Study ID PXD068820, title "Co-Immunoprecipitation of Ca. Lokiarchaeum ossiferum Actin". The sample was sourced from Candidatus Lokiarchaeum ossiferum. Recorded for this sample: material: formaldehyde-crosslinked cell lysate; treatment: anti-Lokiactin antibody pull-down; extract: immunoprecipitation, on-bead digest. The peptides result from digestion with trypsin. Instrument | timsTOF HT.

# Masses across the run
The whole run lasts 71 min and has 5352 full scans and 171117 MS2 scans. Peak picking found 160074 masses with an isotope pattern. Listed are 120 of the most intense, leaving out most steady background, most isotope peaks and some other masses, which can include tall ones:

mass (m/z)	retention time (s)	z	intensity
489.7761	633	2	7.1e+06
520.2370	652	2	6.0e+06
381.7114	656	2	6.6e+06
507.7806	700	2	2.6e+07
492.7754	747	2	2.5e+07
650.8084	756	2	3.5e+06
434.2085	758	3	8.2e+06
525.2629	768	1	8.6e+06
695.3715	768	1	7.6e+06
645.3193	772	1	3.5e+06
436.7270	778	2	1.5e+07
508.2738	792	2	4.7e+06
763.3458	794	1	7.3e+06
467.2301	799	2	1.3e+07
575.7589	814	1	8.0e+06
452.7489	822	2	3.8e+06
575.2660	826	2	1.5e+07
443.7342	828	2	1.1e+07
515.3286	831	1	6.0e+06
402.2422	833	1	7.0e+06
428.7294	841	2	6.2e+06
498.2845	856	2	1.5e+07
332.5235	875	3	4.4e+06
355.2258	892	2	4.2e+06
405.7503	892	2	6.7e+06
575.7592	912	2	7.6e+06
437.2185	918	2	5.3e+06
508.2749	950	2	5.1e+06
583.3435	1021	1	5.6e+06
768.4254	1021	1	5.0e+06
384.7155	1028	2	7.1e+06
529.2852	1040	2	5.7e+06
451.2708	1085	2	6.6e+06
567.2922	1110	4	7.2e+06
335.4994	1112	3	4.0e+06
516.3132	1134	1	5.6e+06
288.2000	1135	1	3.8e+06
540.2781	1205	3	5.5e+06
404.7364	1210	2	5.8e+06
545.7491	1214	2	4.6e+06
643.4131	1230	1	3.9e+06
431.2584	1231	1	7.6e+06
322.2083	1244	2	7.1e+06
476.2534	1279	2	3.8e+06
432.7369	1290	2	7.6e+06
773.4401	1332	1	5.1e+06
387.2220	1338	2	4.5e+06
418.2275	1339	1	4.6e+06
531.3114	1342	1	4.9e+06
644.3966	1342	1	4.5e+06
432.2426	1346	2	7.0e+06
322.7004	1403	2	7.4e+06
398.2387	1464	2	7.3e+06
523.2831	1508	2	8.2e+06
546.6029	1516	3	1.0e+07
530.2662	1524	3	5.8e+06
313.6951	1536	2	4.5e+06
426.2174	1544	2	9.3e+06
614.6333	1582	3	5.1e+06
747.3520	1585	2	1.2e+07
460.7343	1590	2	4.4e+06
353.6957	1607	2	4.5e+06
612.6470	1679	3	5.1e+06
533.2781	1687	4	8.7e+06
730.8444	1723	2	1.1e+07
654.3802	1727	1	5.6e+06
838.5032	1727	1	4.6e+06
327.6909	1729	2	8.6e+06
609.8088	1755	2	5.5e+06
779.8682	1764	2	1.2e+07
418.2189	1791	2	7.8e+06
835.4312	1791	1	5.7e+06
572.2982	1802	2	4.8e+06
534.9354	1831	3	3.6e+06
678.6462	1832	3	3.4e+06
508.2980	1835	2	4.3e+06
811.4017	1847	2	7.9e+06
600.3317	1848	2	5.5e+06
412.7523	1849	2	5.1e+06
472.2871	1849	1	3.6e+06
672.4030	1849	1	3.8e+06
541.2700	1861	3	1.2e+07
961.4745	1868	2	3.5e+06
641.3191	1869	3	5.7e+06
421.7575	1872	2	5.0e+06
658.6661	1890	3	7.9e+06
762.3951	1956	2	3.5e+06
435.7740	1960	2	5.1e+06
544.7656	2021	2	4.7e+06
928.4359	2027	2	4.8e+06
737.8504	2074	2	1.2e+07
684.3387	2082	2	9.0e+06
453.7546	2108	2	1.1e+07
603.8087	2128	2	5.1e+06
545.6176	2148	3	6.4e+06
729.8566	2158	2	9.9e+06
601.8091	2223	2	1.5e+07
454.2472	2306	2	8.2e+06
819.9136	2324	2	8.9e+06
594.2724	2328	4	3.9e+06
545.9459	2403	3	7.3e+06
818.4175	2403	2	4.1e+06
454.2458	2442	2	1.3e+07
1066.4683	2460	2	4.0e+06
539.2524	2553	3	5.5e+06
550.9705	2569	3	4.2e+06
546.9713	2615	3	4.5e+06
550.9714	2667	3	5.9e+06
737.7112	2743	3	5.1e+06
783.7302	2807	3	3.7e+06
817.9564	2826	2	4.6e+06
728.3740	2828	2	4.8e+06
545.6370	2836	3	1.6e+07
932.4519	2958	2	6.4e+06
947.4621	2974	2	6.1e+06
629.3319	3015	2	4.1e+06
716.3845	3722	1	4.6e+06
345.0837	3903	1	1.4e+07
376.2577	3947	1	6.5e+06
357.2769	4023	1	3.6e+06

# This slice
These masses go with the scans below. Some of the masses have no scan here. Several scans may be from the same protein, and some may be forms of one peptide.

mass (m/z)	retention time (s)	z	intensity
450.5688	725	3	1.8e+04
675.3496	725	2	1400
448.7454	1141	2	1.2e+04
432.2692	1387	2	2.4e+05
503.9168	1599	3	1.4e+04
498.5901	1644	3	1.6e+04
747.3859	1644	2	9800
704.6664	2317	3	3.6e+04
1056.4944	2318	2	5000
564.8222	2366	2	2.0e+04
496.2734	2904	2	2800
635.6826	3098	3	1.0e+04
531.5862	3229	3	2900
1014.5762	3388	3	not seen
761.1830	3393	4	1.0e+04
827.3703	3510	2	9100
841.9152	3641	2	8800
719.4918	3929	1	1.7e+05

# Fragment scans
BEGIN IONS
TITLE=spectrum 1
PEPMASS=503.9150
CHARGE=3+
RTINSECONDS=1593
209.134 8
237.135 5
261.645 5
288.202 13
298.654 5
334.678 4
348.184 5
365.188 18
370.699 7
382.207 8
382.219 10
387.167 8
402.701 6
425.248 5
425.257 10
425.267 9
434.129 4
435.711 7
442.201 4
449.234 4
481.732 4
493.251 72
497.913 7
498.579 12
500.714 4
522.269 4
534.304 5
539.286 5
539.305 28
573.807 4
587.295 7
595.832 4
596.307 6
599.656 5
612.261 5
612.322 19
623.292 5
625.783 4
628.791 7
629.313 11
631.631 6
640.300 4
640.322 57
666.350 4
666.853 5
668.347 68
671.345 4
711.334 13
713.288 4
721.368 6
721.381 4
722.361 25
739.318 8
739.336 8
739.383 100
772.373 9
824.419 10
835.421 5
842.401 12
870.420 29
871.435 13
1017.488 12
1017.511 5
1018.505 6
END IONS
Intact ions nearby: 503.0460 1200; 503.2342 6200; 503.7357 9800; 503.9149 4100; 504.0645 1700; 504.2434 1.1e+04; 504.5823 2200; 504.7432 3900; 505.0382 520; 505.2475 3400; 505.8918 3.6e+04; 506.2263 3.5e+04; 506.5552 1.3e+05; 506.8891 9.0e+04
Identified fragments:
| m/z | ion |
|---|---|
| 237.135 | b2+ |
| 261.645 | y4-NH3++ |
| 288.202 | y2+ |
| 334.678 | y5++ |
| 365.188 | b3+ |
| 425.267 | y3+ |
| 435.711 | y7++ |
| 493.251 | b4+ |
| 497.913 | parent-H2O+++ |
| 522.269 | y4-NH3+ |
| 539.305 | y4+ |
| 612.322 | a5+ |
| 623.292 | b5-NH3+ |
| 628.791 | y10-NH3++ |
| 640.322 | b5+ |
| 668.347 | y5+ |
| 721.368 | y6-H2O+ |
| 722.361 | y6-NH3+ |
| 739.383 | y6+ |
| 842.401 | b7+ |
| 870.420 | y7+ |
| 1017.488 | y8+ |
Peptide: HVQQFMAENHLR (near certain, 99%)

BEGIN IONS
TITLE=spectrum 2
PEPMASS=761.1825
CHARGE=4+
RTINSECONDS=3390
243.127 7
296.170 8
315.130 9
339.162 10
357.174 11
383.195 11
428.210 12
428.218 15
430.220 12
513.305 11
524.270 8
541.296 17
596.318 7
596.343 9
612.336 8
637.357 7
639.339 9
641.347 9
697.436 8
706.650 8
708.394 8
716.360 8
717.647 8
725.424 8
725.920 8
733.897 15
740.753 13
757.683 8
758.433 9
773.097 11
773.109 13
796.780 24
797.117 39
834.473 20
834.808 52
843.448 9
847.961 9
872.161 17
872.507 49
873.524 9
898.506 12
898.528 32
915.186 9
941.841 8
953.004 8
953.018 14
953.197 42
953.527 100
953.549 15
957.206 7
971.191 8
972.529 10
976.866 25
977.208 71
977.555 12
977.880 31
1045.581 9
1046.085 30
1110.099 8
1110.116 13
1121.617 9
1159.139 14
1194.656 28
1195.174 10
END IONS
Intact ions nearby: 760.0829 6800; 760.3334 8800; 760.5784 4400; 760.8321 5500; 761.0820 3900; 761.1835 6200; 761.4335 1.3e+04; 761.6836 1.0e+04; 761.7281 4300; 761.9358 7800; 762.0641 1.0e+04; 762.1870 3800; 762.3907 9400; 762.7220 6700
Identified fragments:
| m/z | ion |
|---|---|
| 315.130 | ANE internal |
| 357.174 | NEL internal |
| 428.218 | b4+ |
| 513.305 | a5+ |
| 524.270 | b5-NH3+ |
| 541.296 | b5+ |
| 637.357 | b6-NH3+ |
| 639.339 | PVEELA internal |
| 708.394 | b7-NH3+ |
| 725.424 | b7+ |
| 733.897 | y13++ |
| 773.097 | y21+++ |
| 796.780 | y22+++ |
| 797.117 | y22+++ 13C |
| 834.473 | y23+++ |
| 834.808 | y23+++ 13C |
| 847.961 | y15++ |
| 872.161 | y24+++ |
| 898.528 | y8+ |
| 915.186 | y25+++ |
| 953.018 | y17++ |
| 953.197 | y26+++ |
| 953.527 | y26+++ 13C |
| 976.866 | y27+++ |
| 977.208 | y27+++ 13C |
| 1045.581 | y19++ |
| 1159.139 | y21++ |
| 1194.656 | y22++ |
Peptide: IANELLAVQGKPIDIGGYYKPVEELAIK (very likely, 90%)

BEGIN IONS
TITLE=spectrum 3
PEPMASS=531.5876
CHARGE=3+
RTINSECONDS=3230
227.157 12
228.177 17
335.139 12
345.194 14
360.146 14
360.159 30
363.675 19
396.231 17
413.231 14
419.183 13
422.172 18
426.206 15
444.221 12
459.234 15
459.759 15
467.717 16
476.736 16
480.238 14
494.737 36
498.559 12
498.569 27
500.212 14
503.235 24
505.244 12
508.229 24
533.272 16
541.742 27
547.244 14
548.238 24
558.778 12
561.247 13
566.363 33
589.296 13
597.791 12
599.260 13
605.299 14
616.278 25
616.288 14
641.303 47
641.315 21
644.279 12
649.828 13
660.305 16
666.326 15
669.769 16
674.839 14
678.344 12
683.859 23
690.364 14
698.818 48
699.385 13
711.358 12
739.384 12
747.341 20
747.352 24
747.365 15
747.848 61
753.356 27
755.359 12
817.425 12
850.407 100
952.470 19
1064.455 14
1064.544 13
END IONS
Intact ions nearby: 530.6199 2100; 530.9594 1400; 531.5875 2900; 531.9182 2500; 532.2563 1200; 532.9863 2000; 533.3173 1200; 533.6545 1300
Identified fragments:
| m/z | ion |
|---|---|
| 444.221 | y3-H2O+ |
| 641.303 | y10++ |
| 644.279 | PDFFH internal |
| 666.326 | y5+ |
| 698.818 | y11++ |
| 747.341 | y12++ |
| 753.356 | y6+ |
| 850.407 | y7+ |
Peptide: VPDFFHPSGFEWK (near certain, 99%)

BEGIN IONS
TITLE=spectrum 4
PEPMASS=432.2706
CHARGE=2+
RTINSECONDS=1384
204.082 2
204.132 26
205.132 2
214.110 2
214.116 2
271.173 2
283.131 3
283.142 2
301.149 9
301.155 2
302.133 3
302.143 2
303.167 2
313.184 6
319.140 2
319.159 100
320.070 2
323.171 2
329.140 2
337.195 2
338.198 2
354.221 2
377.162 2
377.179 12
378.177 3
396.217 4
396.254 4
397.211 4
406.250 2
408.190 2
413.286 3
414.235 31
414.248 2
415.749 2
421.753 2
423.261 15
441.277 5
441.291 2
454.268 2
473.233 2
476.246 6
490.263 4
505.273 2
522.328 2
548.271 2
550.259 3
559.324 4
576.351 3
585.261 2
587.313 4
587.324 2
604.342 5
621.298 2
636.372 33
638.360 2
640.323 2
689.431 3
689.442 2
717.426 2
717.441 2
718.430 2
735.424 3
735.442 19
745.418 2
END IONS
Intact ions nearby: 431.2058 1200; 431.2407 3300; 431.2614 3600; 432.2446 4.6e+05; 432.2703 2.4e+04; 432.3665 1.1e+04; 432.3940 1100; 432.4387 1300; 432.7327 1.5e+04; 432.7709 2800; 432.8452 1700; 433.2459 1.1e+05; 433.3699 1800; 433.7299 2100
Identified fragments:
| m/z | ion |
|---|---|
| 313.184 | VNV internal |
| 377.179 | NVY internal |
| 413.286 | a4+ |
| 423.261 | y3+ |
| 441.277 | b4+ |
| 490.263 | NVYL internal |
| 522.328 | y4+ |
| 576.351 | a5+ |
| 587.324 | b5-NH3+ |
| 604.342 | b5+ |
| 636.372 | y5+ |
| 689.431 | a6+ |
| 717.426 | b6+ |
| 735.442 | y6+ |
Peptide: KVNVYLK (near certain, 98%)

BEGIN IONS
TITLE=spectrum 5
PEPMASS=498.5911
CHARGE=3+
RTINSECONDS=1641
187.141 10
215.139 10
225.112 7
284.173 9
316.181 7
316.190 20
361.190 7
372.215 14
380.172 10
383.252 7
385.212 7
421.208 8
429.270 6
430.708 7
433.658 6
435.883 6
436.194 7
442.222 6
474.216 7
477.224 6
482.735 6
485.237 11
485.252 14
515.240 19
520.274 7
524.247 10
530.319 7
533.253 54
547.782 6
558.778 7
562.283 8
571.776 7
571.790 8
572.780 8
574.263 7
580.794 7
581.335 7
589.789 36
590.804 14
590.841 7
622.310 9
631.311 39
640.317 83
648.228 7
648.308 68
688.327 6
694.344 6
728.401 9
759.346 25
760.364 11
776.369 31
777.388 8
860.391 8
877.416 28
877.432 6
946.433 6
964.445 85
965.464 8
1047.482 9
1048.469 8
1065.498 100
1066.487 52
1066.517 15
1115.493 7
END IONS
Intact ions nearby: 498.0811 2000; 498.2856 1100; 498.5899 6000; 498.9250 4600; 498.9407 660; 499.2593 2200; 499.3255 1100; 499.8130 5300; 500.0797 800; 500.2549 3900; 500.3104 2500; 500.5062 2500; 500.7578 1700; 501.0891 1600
Identified fragments:
| m/z | ion |
|---|---|
| 187.141 | a2+ |
| 215.139 | b2+ |
| 284.173 | y2+ |
| 316.190 | b3+ |
| 380.172 | y6-NH3++ |
| 429.270 | b4+ |
| 474.216 | y8-NH3++ |
| 482.735 | y8++ |
| 485.252 | y4+ |
| 524.247 | y9-H2O++ |
| 530.319 | b5+ |
| 533.253 | y9++ |
| 580.794 | y10-H2O++ |
| 589.789 | y10++ |
| 631.311 | y11-H2O++ |
| 640.317 | y11++ |
| 648.308 | y5+ |
| 759.346 | y6-NH3+ |
| 776.369 | y6+ |
| 860.391 | y7-NH3+ |
| 877.416 | y7+ |
| 946.433 | y8-H2O+ |
| 964.445 | y8+ |
| 1047.482 | y9-H2O+ |
| 1048.469 | y9-NH3+ |
| 1065.498 | y9+ |
Peptide: TLTLTSTQYNSHK (near certain, 99%)

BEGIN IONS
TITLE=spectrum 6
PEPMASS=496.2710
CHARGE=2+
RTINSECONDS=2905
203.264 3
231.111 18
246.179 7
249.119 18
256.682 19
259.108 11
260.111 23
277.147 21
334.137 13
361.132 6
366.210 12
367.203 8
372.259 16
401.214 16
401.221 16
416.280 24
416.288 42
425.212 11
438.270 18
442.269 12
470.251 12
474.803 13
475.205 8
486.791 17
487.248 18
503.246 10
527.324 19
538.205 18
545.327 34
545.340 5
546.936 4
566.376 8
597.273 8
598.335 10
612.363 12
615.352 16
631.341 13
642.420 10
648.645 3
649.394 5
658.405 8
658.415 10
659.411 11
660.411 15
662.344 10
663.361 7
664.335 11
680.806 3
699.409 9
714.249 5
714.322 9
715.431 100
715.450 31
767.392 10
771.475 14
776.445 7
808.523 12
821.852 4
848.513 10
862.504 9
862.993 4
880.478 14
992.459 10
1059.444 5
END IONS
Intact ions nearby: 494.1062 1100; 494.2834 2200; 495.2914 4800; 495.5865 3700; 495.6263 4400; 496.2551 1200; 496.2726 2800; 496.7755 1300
Identified fragments:
| m/z | ion |
|---|---|
| 246.179 | y2+ |
| 249.119 | a2+ |
| 259.108 | b2-H2O+ |
| 334.137 | b3+ |
| 416.288 | y4+ |
| 527.324 | y5-H2O+ |
| 545.327 | y5+ |
| 658.415 | y6+ |
| 715.431 | y7+ |
| 862.504 | y8+ |
Peptide: EFGLEGLVK (very likely, 90%)

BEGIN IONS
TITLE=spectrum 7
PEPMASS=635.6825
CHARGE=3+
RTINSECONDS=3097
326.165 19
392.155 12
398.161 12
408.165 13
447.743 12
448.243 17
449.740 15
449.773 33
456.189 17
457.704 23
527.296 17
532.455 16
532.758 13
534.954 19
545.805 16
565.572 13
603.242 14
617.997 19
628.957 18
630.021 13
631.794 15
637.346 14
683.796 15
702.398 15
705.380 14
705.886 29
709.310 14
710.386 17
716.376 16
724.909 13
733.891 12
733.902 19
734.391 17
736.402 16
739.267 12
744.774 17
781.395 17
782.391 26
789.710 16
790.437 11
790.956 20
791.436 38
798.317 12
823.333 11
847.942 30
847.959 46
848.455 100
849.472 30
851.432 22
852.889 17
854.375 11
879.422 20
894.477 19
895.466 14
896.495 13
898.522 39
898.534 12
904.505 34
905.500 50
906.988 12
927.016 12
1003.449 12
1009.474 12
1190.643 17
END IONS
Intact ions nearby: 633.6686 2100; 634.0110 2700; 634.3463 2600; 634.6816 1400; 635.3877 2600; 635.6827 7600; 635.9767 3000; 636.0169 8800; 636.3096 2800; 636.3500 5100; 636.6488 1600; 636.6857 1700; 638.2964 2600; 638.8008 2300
Against scan 2, this peptide measures about 1136.68 Da lighter. Shared peaks include scan 2's y8+, y13++ and y15++.
Identified fragments:
| m/z | ion |
|---|---|
| 326.165 | b3+ |
| 449.773 | y8++ |
| 527.296 | y14+++ |
| 702.398 | y6+ |
| 705.380 | y12++ |
| 716.376 | b7+ |
| 733.902 | y13++ |
| 790.437 | y14++ |
| 847.959 | y15++ |
| 851.432 | a8+ |
| 879.422 | b8+ |
| 898.522 | y8+ |
| 904.505 | y16++ |
Peptide: PIDIGGYYKPVEELAIK (near certain, 99%)

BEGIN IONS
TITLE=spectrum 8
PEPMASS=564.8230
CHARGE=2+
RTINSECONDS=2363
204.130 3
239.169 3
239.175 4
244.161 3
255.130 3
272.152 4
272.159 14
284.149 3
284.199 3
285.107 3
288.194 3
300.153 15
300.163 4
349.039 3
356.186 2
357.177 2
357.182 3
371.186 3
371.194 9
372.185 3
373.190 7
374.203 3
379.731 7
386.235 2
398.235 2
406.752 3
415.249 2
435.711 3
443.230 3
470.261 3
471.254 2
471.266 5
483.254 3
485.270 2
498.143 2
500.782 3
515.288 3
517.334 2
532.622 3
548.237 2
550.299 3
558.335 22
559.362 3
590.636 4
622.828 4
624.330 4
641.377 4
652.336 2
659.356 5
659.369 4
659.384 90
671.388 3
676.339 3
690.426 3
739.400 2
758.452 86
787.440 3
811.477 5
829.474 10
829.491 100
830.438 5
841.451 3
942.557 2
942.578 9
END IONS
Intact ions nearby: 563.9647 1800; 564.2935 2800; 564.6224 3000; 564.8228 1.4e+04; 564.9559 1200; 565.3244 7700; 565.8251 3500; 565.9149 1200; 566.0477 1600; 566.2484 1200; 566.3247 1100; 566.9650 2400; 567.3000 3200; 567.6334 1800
Identified fragments:
| m/z | ion |
|---|---|
| 272.159 | a3+ |
| 284.199 | IAV internal |
| 300.153 | b3+ |
| 371.194 | b4+ |
| 379.731 | y7++ |
| 415.249 | y8++ |
| 470.261 | b5+ |
| 558.335 | y5+ |
| 641.377 | y6-H2O+ |
| 659.384 | y6+ |
| 758.452 | y7+ |
| 811.477 | y8-H2O+ |
| 829.491 | y8+ |
| 841.451 | b9+ |
| 942.578 | y9+ |
Peptide: DAIAVTGNVLR (near certain, 99%)

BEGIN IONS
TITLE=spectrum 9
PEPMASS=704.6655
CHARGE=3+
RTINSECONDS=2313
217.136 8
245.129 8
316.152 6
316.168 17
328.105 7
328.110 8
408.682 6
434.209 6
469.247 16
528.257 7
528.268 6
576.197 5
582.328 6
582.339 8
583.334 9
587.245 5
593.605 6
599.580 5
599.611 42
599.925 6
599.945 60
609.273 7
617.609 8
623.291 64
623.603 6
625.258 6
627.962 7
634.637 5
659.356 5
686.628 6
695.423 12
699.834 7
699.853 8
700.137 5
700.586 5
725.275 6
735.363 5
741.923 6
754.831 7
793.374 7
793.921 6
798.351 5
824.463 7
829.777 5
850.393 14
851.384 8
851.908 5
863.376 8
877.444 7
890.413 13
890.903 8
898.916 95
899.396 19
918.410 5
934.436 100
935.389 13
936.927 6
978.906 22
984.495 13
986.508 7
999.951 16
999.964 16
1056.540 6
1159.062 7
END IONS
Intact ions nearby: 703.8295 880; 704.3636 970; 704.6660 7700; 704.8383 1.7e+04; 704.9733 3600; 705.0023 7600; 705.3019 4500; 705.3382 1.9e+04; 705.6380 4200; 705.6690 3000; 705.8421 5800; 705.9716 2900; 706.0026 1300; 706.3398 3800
Identified fragments:
| m/z | ion |
|---|---|
| 217.136 | a2+ |
| 245.129 | b2+ |
| 316.168 | b3+ |
| 469.247 | y4+ |
| 528.257 | b5+ |
| 528.268 | y9++ |
| 582.339 | y5+ |
| 599.611 | y16+++ |
| 599.945 | y16+++ 13C |
| 623.291 | y17+++ |
| 625.258 | b6-H2O+ |
| 695.423 | y6+ |
| 699.853 | y12++ |
| 735.363 | y13++ |
| 824.463 | y7+ |
| 850.393 | y15++ |
| 890.413 | y16-NH3++ |
| 890.903 | b16++ |
| 898.916 | y16++ |
| 934.436 | y17++ |
| 984.495 | y8+ |
| 999.951 | y18++ |
Peptide: IMAPDDATQNAC[Carbamidomethyl]EIIHQGK (near certain, 99%)

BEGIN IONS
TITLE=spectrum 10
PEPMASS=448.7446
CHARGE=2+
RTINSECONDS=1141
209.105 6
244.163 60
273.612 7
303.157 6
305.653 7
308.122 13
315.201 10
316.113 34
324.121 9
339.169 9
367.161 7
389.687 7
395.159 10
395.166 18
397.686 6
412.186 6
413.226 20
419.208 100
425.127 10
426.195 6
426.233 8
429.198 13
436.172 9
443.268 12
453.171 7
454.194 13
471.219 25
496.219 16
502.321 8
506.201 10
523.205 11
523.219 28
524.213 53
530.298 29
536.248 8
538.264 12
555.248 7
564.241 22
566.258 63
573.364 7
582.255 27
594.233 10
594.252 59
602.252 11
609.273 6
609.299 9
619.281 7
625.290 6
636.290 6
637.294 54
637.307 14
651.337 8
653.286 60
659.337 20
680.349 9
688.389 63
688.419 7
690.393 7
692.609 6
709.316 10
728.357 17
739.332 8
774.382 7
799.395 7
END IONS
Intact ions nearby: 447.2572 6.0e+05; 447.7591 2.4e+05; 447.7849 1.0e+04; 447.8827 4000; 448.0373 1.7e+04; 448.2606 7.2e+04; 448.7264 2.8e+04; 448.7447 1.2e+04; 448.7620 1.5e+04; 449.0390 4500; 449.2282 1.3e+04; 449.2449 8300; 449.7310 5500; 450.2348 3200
Identified fragments:
| m/z | ion |
|---|---|
| 209.105 | b2+ |
| 316.113 | DAE internal |
| 395.166 | b4+ |
| 413.226 | y7++ |
| 429.198 | DAEL internal |
| 453.171 | HDAE internal |
| 496.219 | a5+ |
| 502.321 | y4+ |
| 506.201 | b5-H2O+ |
| 524.213 | b5+ |
| 573.364 | y5+ |
| 609.299 | a6+ |
| 619.281 | b6-H2O+ |
| 637.294 | b6+ |
| 688.389 | y6+ |
Peptide: AHDAELIK (near certain, 99%)

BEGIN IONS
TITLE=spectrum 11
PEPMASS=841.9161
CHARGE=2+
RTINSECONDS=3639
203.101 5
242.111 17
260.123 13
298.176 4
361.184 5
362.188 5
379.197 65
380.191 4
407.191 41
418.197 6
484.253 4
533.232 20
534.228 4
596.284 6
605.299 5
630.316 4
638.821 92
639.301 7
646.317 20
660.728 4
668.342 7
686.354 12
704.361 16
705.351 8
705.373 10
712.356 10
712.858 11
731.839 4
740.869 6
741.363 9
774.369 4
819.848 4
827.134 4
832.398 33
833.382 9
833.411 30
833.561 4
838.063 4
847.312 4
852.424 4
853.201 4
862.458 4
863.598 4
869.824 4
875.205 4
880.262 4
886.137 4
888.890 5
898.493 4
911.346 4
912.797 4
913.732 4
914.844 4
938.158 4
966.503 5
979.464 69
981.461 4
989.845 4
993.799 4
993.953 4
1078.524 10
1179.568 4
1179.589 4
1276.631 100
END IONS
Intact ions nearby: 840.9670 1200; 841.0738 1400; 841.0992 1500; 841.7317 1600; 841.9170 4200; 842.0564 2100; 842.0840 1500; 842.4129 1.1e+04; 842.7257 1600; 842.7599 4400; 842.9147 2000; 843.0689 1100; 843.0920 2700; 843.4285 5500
Identified fragments:
| m/z | ion |
|---|---|
| 203.101 | b2+ |
| 242.111 | b3-H2O+ |
| 260.123 | b3+ |
| 298.176 | PTV internal |
| 379.197 | a4+ |
| 407.191 | b4+ |
| 418.197 | y3+ |
| 533.232 | y4+ |
| 605.299 | b6+ |
| 630.316 | y10-NH3++ |
| 638.821 | y10++ |
| 646.317 | y5+ |
| 686.354 | b7-H2O+ |
| 704.361 | b7+ |
| 712.356 | y11++ |
| 712.858 | y11++ 13C |
| 740.869 | y12++ |
| 832.398 | y6+ |
| 833.411 | parent-NH3++ |
| 979.464 | y7+ |
| 1078.524 | y8+ |
| 1179.589 | y9+ |
| 1276.631 | y10+ |
Peptide: TTGFPTVFWLDENR (near certain, 99%)

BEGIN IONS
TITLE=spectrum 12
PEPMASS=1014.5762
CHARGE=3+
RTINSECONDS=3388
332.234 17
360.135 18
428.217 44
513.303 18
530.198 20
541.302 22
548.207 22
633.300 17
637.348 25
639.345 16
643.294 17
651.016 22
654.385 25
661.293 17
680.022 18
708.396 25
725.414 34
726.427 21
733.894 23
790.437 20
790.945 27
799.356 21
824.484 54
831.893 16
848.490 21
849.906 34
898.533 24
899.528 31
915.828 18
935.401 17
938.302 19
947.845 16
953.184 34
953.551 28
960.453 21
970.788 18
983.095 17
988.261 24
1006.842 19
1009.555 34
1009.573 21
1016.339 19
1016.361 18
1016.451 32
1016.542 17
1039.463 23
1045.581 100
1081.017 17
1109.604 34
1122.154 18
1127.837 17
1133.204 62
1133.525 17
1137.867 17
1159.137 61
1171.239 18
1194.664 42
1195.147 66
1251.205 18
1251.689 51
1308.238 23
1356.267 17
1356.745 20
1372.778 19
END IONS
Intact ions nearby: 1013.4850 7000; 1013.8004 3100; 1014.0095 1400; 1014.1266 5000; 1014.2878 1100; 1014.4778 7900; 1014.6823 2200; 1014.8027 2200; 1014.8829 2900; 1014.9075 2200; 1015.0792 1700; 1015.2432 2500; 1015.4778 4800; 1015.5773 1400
Same neutral mass as scan 2, in a different charge state and at about the same time. The peaks in common include that scan's b4+, b5+, b7+, y8+, y13++, y19++, y21++ and y22++.
Identified fragments:
| m/z | ion |
|---|---|
| 428.217 | b4+ |
| 513.303 | a5+ |
| 541.302 | b5+ |
| 637.348 | b6-NH3+ |
| 654.385 | b6+ |
| 708.396 | b7-NH3+ |
| 725.414 | b7+ |
| 733.894 | y13++ |
| 790.437 | y14++ |
| 790.945 | y14++ 13C |
| 824.484 | b8+ |
| 898.533 | y8+ |
| 1009.573 | b10+ |
| 1045.581 | y19++ |
| 1109.604 | y20++ |
| 1159.137 | y21++ |
| 1194.664 | y22++ |
| 1251.205 | y23++ |
Peptide: IANELLAVQGKPIDIGGYYKPVEELAIK (very likely, 90%)

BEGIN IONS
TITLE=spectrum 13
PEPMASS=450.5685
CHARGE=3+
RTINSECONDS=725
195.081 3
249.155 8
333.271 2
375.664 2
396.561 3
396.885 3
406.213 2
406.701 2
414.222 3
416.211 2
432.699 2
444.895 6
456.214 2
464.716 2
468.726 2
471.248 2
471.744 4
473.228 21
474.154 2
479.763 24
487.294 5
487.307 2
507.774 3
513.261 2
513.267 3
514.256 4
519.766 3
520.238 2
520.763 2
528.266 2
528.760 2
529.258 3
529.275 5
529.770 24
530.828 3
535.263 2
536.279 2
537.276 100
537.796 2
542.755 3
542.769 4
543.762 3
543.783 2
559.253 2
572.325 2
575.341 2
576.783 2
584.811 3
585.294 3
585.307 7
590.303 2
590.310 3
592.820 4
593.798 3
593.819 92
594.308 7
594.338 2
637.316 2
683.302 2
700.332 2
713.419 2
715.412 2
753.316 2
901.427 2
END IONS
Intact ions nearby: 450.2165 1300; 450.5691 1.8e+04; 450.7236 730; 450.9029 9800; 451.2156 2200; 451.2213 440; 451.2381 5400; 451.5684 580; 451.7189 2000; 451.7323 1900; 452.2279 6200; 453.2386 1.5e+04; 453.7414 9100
Identified fragments:
| m/z | ion |
|---|---|
| 414.222 | y7-NH3++ |
| 444.895 | parent-NH3+++ |
| 471.248 | y8-NH3++ |
| 479.763 | y8++ |
| 487.294 | y4+ |
| 528.266 | y9-H2O++ |
| 528.760 | y9-NH3++ |
| 529.258 | y9-NH3++ 13C |
| 537.276 | y9++ |
| 584.811 | y10-H2O++ |
| 585.307 | y10-NH3++ |
| 593.819 | y10++ |
| 713.419 | y6-NH3+ |
Peptide: YLDNNRSPSRK (very likely, 90%)

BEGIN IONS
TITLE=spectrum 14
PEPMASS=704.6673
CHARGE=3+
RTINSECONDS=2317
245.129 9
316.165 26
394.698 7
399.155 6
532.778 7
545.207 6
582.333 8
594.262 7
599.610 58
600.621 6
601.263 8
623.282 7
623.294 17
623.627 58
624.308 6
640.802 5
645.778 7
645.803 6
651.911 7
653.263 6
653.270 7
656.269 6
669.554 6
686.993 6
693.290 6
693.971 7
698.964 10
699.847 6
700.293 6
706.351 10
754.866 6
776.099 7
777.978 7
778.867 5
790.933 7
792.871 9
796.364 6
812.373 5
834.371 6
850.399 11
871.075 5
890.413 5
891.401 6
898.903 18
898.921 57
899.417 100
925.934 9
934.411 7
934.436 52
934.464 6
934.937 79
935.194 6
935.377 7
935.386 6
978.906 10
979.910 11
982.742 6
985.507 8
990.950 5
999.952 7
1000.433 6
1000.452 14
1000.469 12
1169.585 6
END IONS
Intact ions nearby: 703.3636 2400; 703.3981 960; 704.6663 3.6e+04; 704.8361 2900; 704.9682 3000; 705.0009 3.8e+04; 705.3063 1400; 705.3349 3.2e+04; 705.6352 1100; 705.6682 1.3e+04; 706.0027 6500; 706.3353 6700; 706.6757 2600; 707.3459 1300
The same precursor as scan 9 and at about the same time. Shared peaks include that scan's y5+, y12++, y15++, y16++, y16+++, y17++, y17+++ and y18++.
Identified fragments:
| m/z | ion |
|---|---|
| 245.129 | b2+ |
| 316.165 | b3+ |
| 582.333 | y5+ |
| 599.610 | y16+++ |
| 623.294 | y17+++ |
| 640.802 | y11-NH3++ |
| 699.847 | y12++ |
| 792.871 | y14++ |
| 850.399 | y15++ |
| 890.413 | y16-NH3++ |
| 898.921 | y16++ |
| 899.417 | y16++ 13C |
| 925.934 | y17-NH3++ |
| 934.436 | y17++ |
| 934.937 | y17++ 13C |
| 990.950 | y18-H2O++ |
| 999.952 | y18++ |
| 1000.452 | y18++ 13C |
| 1169.585 | y10+ |
Peptide: IMAPDDATQNAC[Carbamidomethyl]EIIHQGK (very likely, 90%)

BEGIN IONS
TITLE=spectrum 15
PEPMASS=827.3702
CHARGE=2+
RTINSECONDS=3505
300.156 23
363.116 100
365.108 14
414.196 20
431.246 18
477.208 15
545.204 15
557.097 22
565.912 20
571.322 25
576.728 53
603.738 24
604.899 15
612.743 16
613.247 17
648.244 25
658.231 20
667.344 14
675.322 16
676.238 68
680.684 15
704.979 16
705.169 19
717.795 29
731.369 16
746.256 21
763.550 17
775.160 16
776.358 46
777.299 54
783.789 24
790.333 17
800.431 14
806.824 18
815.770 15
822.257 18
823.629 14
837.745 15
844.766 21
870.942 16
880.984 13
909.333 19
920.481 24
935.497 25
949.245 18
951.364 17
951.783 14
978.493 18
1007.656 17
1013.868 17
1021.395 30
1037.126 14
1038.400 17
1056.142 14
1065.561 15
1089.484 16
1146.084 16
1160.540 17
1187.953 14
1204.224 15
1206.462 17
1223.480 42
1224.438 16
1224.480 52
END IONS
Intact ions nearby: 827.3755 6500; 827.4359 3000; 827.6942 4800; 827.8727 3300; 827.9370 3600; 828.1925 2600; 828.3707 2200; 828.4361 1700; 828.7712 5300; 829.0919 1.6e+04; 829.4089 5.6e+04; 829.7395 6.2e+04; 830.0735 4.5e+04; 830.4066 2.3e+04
Identified fragments:
| m/z | ion |
|---|---|
| 300.156 | y3-H2O+ |
| 363.116 | b3+ |
| 414.196 | NALD internal |
| 431.246 | y4+ |
| 477.208 | TFNN internal |
| 648.244 | a6+ |
| 658.231 | b6-H2O+ |
| 676.238 | b6+ |
| 777.299 | b7+ |
| 978.493 | y9+ |
| 1021.395 | b9-NH3+ |
| 1038.400 | b9+ |
| 1206.462 | b11-NH3+ |
| 1223.480 | b11+ |
| 1224.480 | b11+ 13C |
Peptide: AMC[Carbamidomethyl]PSETFNNALDAL (very likely, 90%)

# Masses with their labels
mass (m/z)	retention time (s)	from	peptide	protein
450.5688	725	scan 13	YLDNNRSPSRK	Isocitrate dehydrogenase (NADP(+)) (A0ABY6HMJ4)
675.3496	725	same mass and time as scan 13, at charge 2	YLDNNRSPSRK	Isocitrate dehydrogenase (NADP(+)) (A0ABY6HMJ4)
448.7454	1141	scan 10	AHDAELIK	Isocitrate dehydrogenase (NADP(+)) (A0ABY6HMJ4)
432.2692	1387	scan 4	KVNVYLK	Isocitrate dehydrogenase (NADP(+)) (A0ABY6HMJ4)
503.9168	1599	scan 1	HVQQFMAENHLR	Isocitrate dehydrogenase (NADP(+)) (A0ABY6HMJ4)
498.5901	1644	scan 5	TLTLTSTQYNSHK	-
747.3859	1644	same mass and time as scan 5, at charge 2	TLTLTSTQYNSHK	-
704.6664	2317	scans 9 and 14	IMAPDDATQNAC[Carbamidomethyl]EIIHQGK	Isocitrate dehydrogenase (NADP(+)) (A0ABY6HMJ4)
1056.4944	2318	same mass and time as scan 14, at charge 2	IMAPDDATQNAC[Carbamidomethyl]EIIHQGK	Isocitrate dehydrogenase (NADP(+)) (A0ABY6HMJ4)
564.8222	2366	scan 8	DAIAVTGNVLR	Isocitrate dehydrogenase (NADP(+)) (A0ABY6HMJ4)
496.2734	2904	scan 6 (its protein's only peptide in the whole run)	EFGLEGLVK	VOC domain-containing protein (A0ABY6HNG9) (rests on one peptide)
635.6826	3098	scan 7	PIDIGGYYKPVEELAIK	Isocitrate dehydrogenase (NADP(+)) (A0ABY6HMJ4)
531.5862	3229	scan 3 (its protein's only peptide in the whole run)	VPDFFHPSGFEWK	D-xylose 1-dehydrogenase (NADP(+)) 2 (A0ABY6HQZ1) (rests on one peptide)
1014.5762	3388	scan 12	IANELLAVQGKPIDIGGYYKPVEELAIK	Isocitrate dehydrogenase (NADP(+)) (A0ABY6HMJ4)
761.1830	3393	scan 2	IANELLAVQGKPIDIGGYYKPVEELAIK	Isocitrate dehydrogenase (NADP(+)) (A0ABY6HMJ4)
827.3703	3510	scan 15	AMC[Carbamidomethyl]PSETFNNALDAL	Isocitrate dehydrogenase (NADP(+)) (A0ABY6HMJ4)
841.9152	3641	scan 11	TTGFPTVFWLDENR	Isocitrate dehydrogenase (NADP(+)) (A0ABY6HMJ4)
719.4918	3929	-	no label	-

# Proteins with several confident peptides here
- Scans 1, 2, 4, 7, 8, 9, 10, 11, 12, 13, 14 and 15: 10 peptides of Isocitrate dehydrogenase (NADP(+)) (NEF87_000071, A0ABY6HMJ4). These scans cover residues 483-511, 522-551, 593-604, 644-654 and 702-744 of its 744 residues.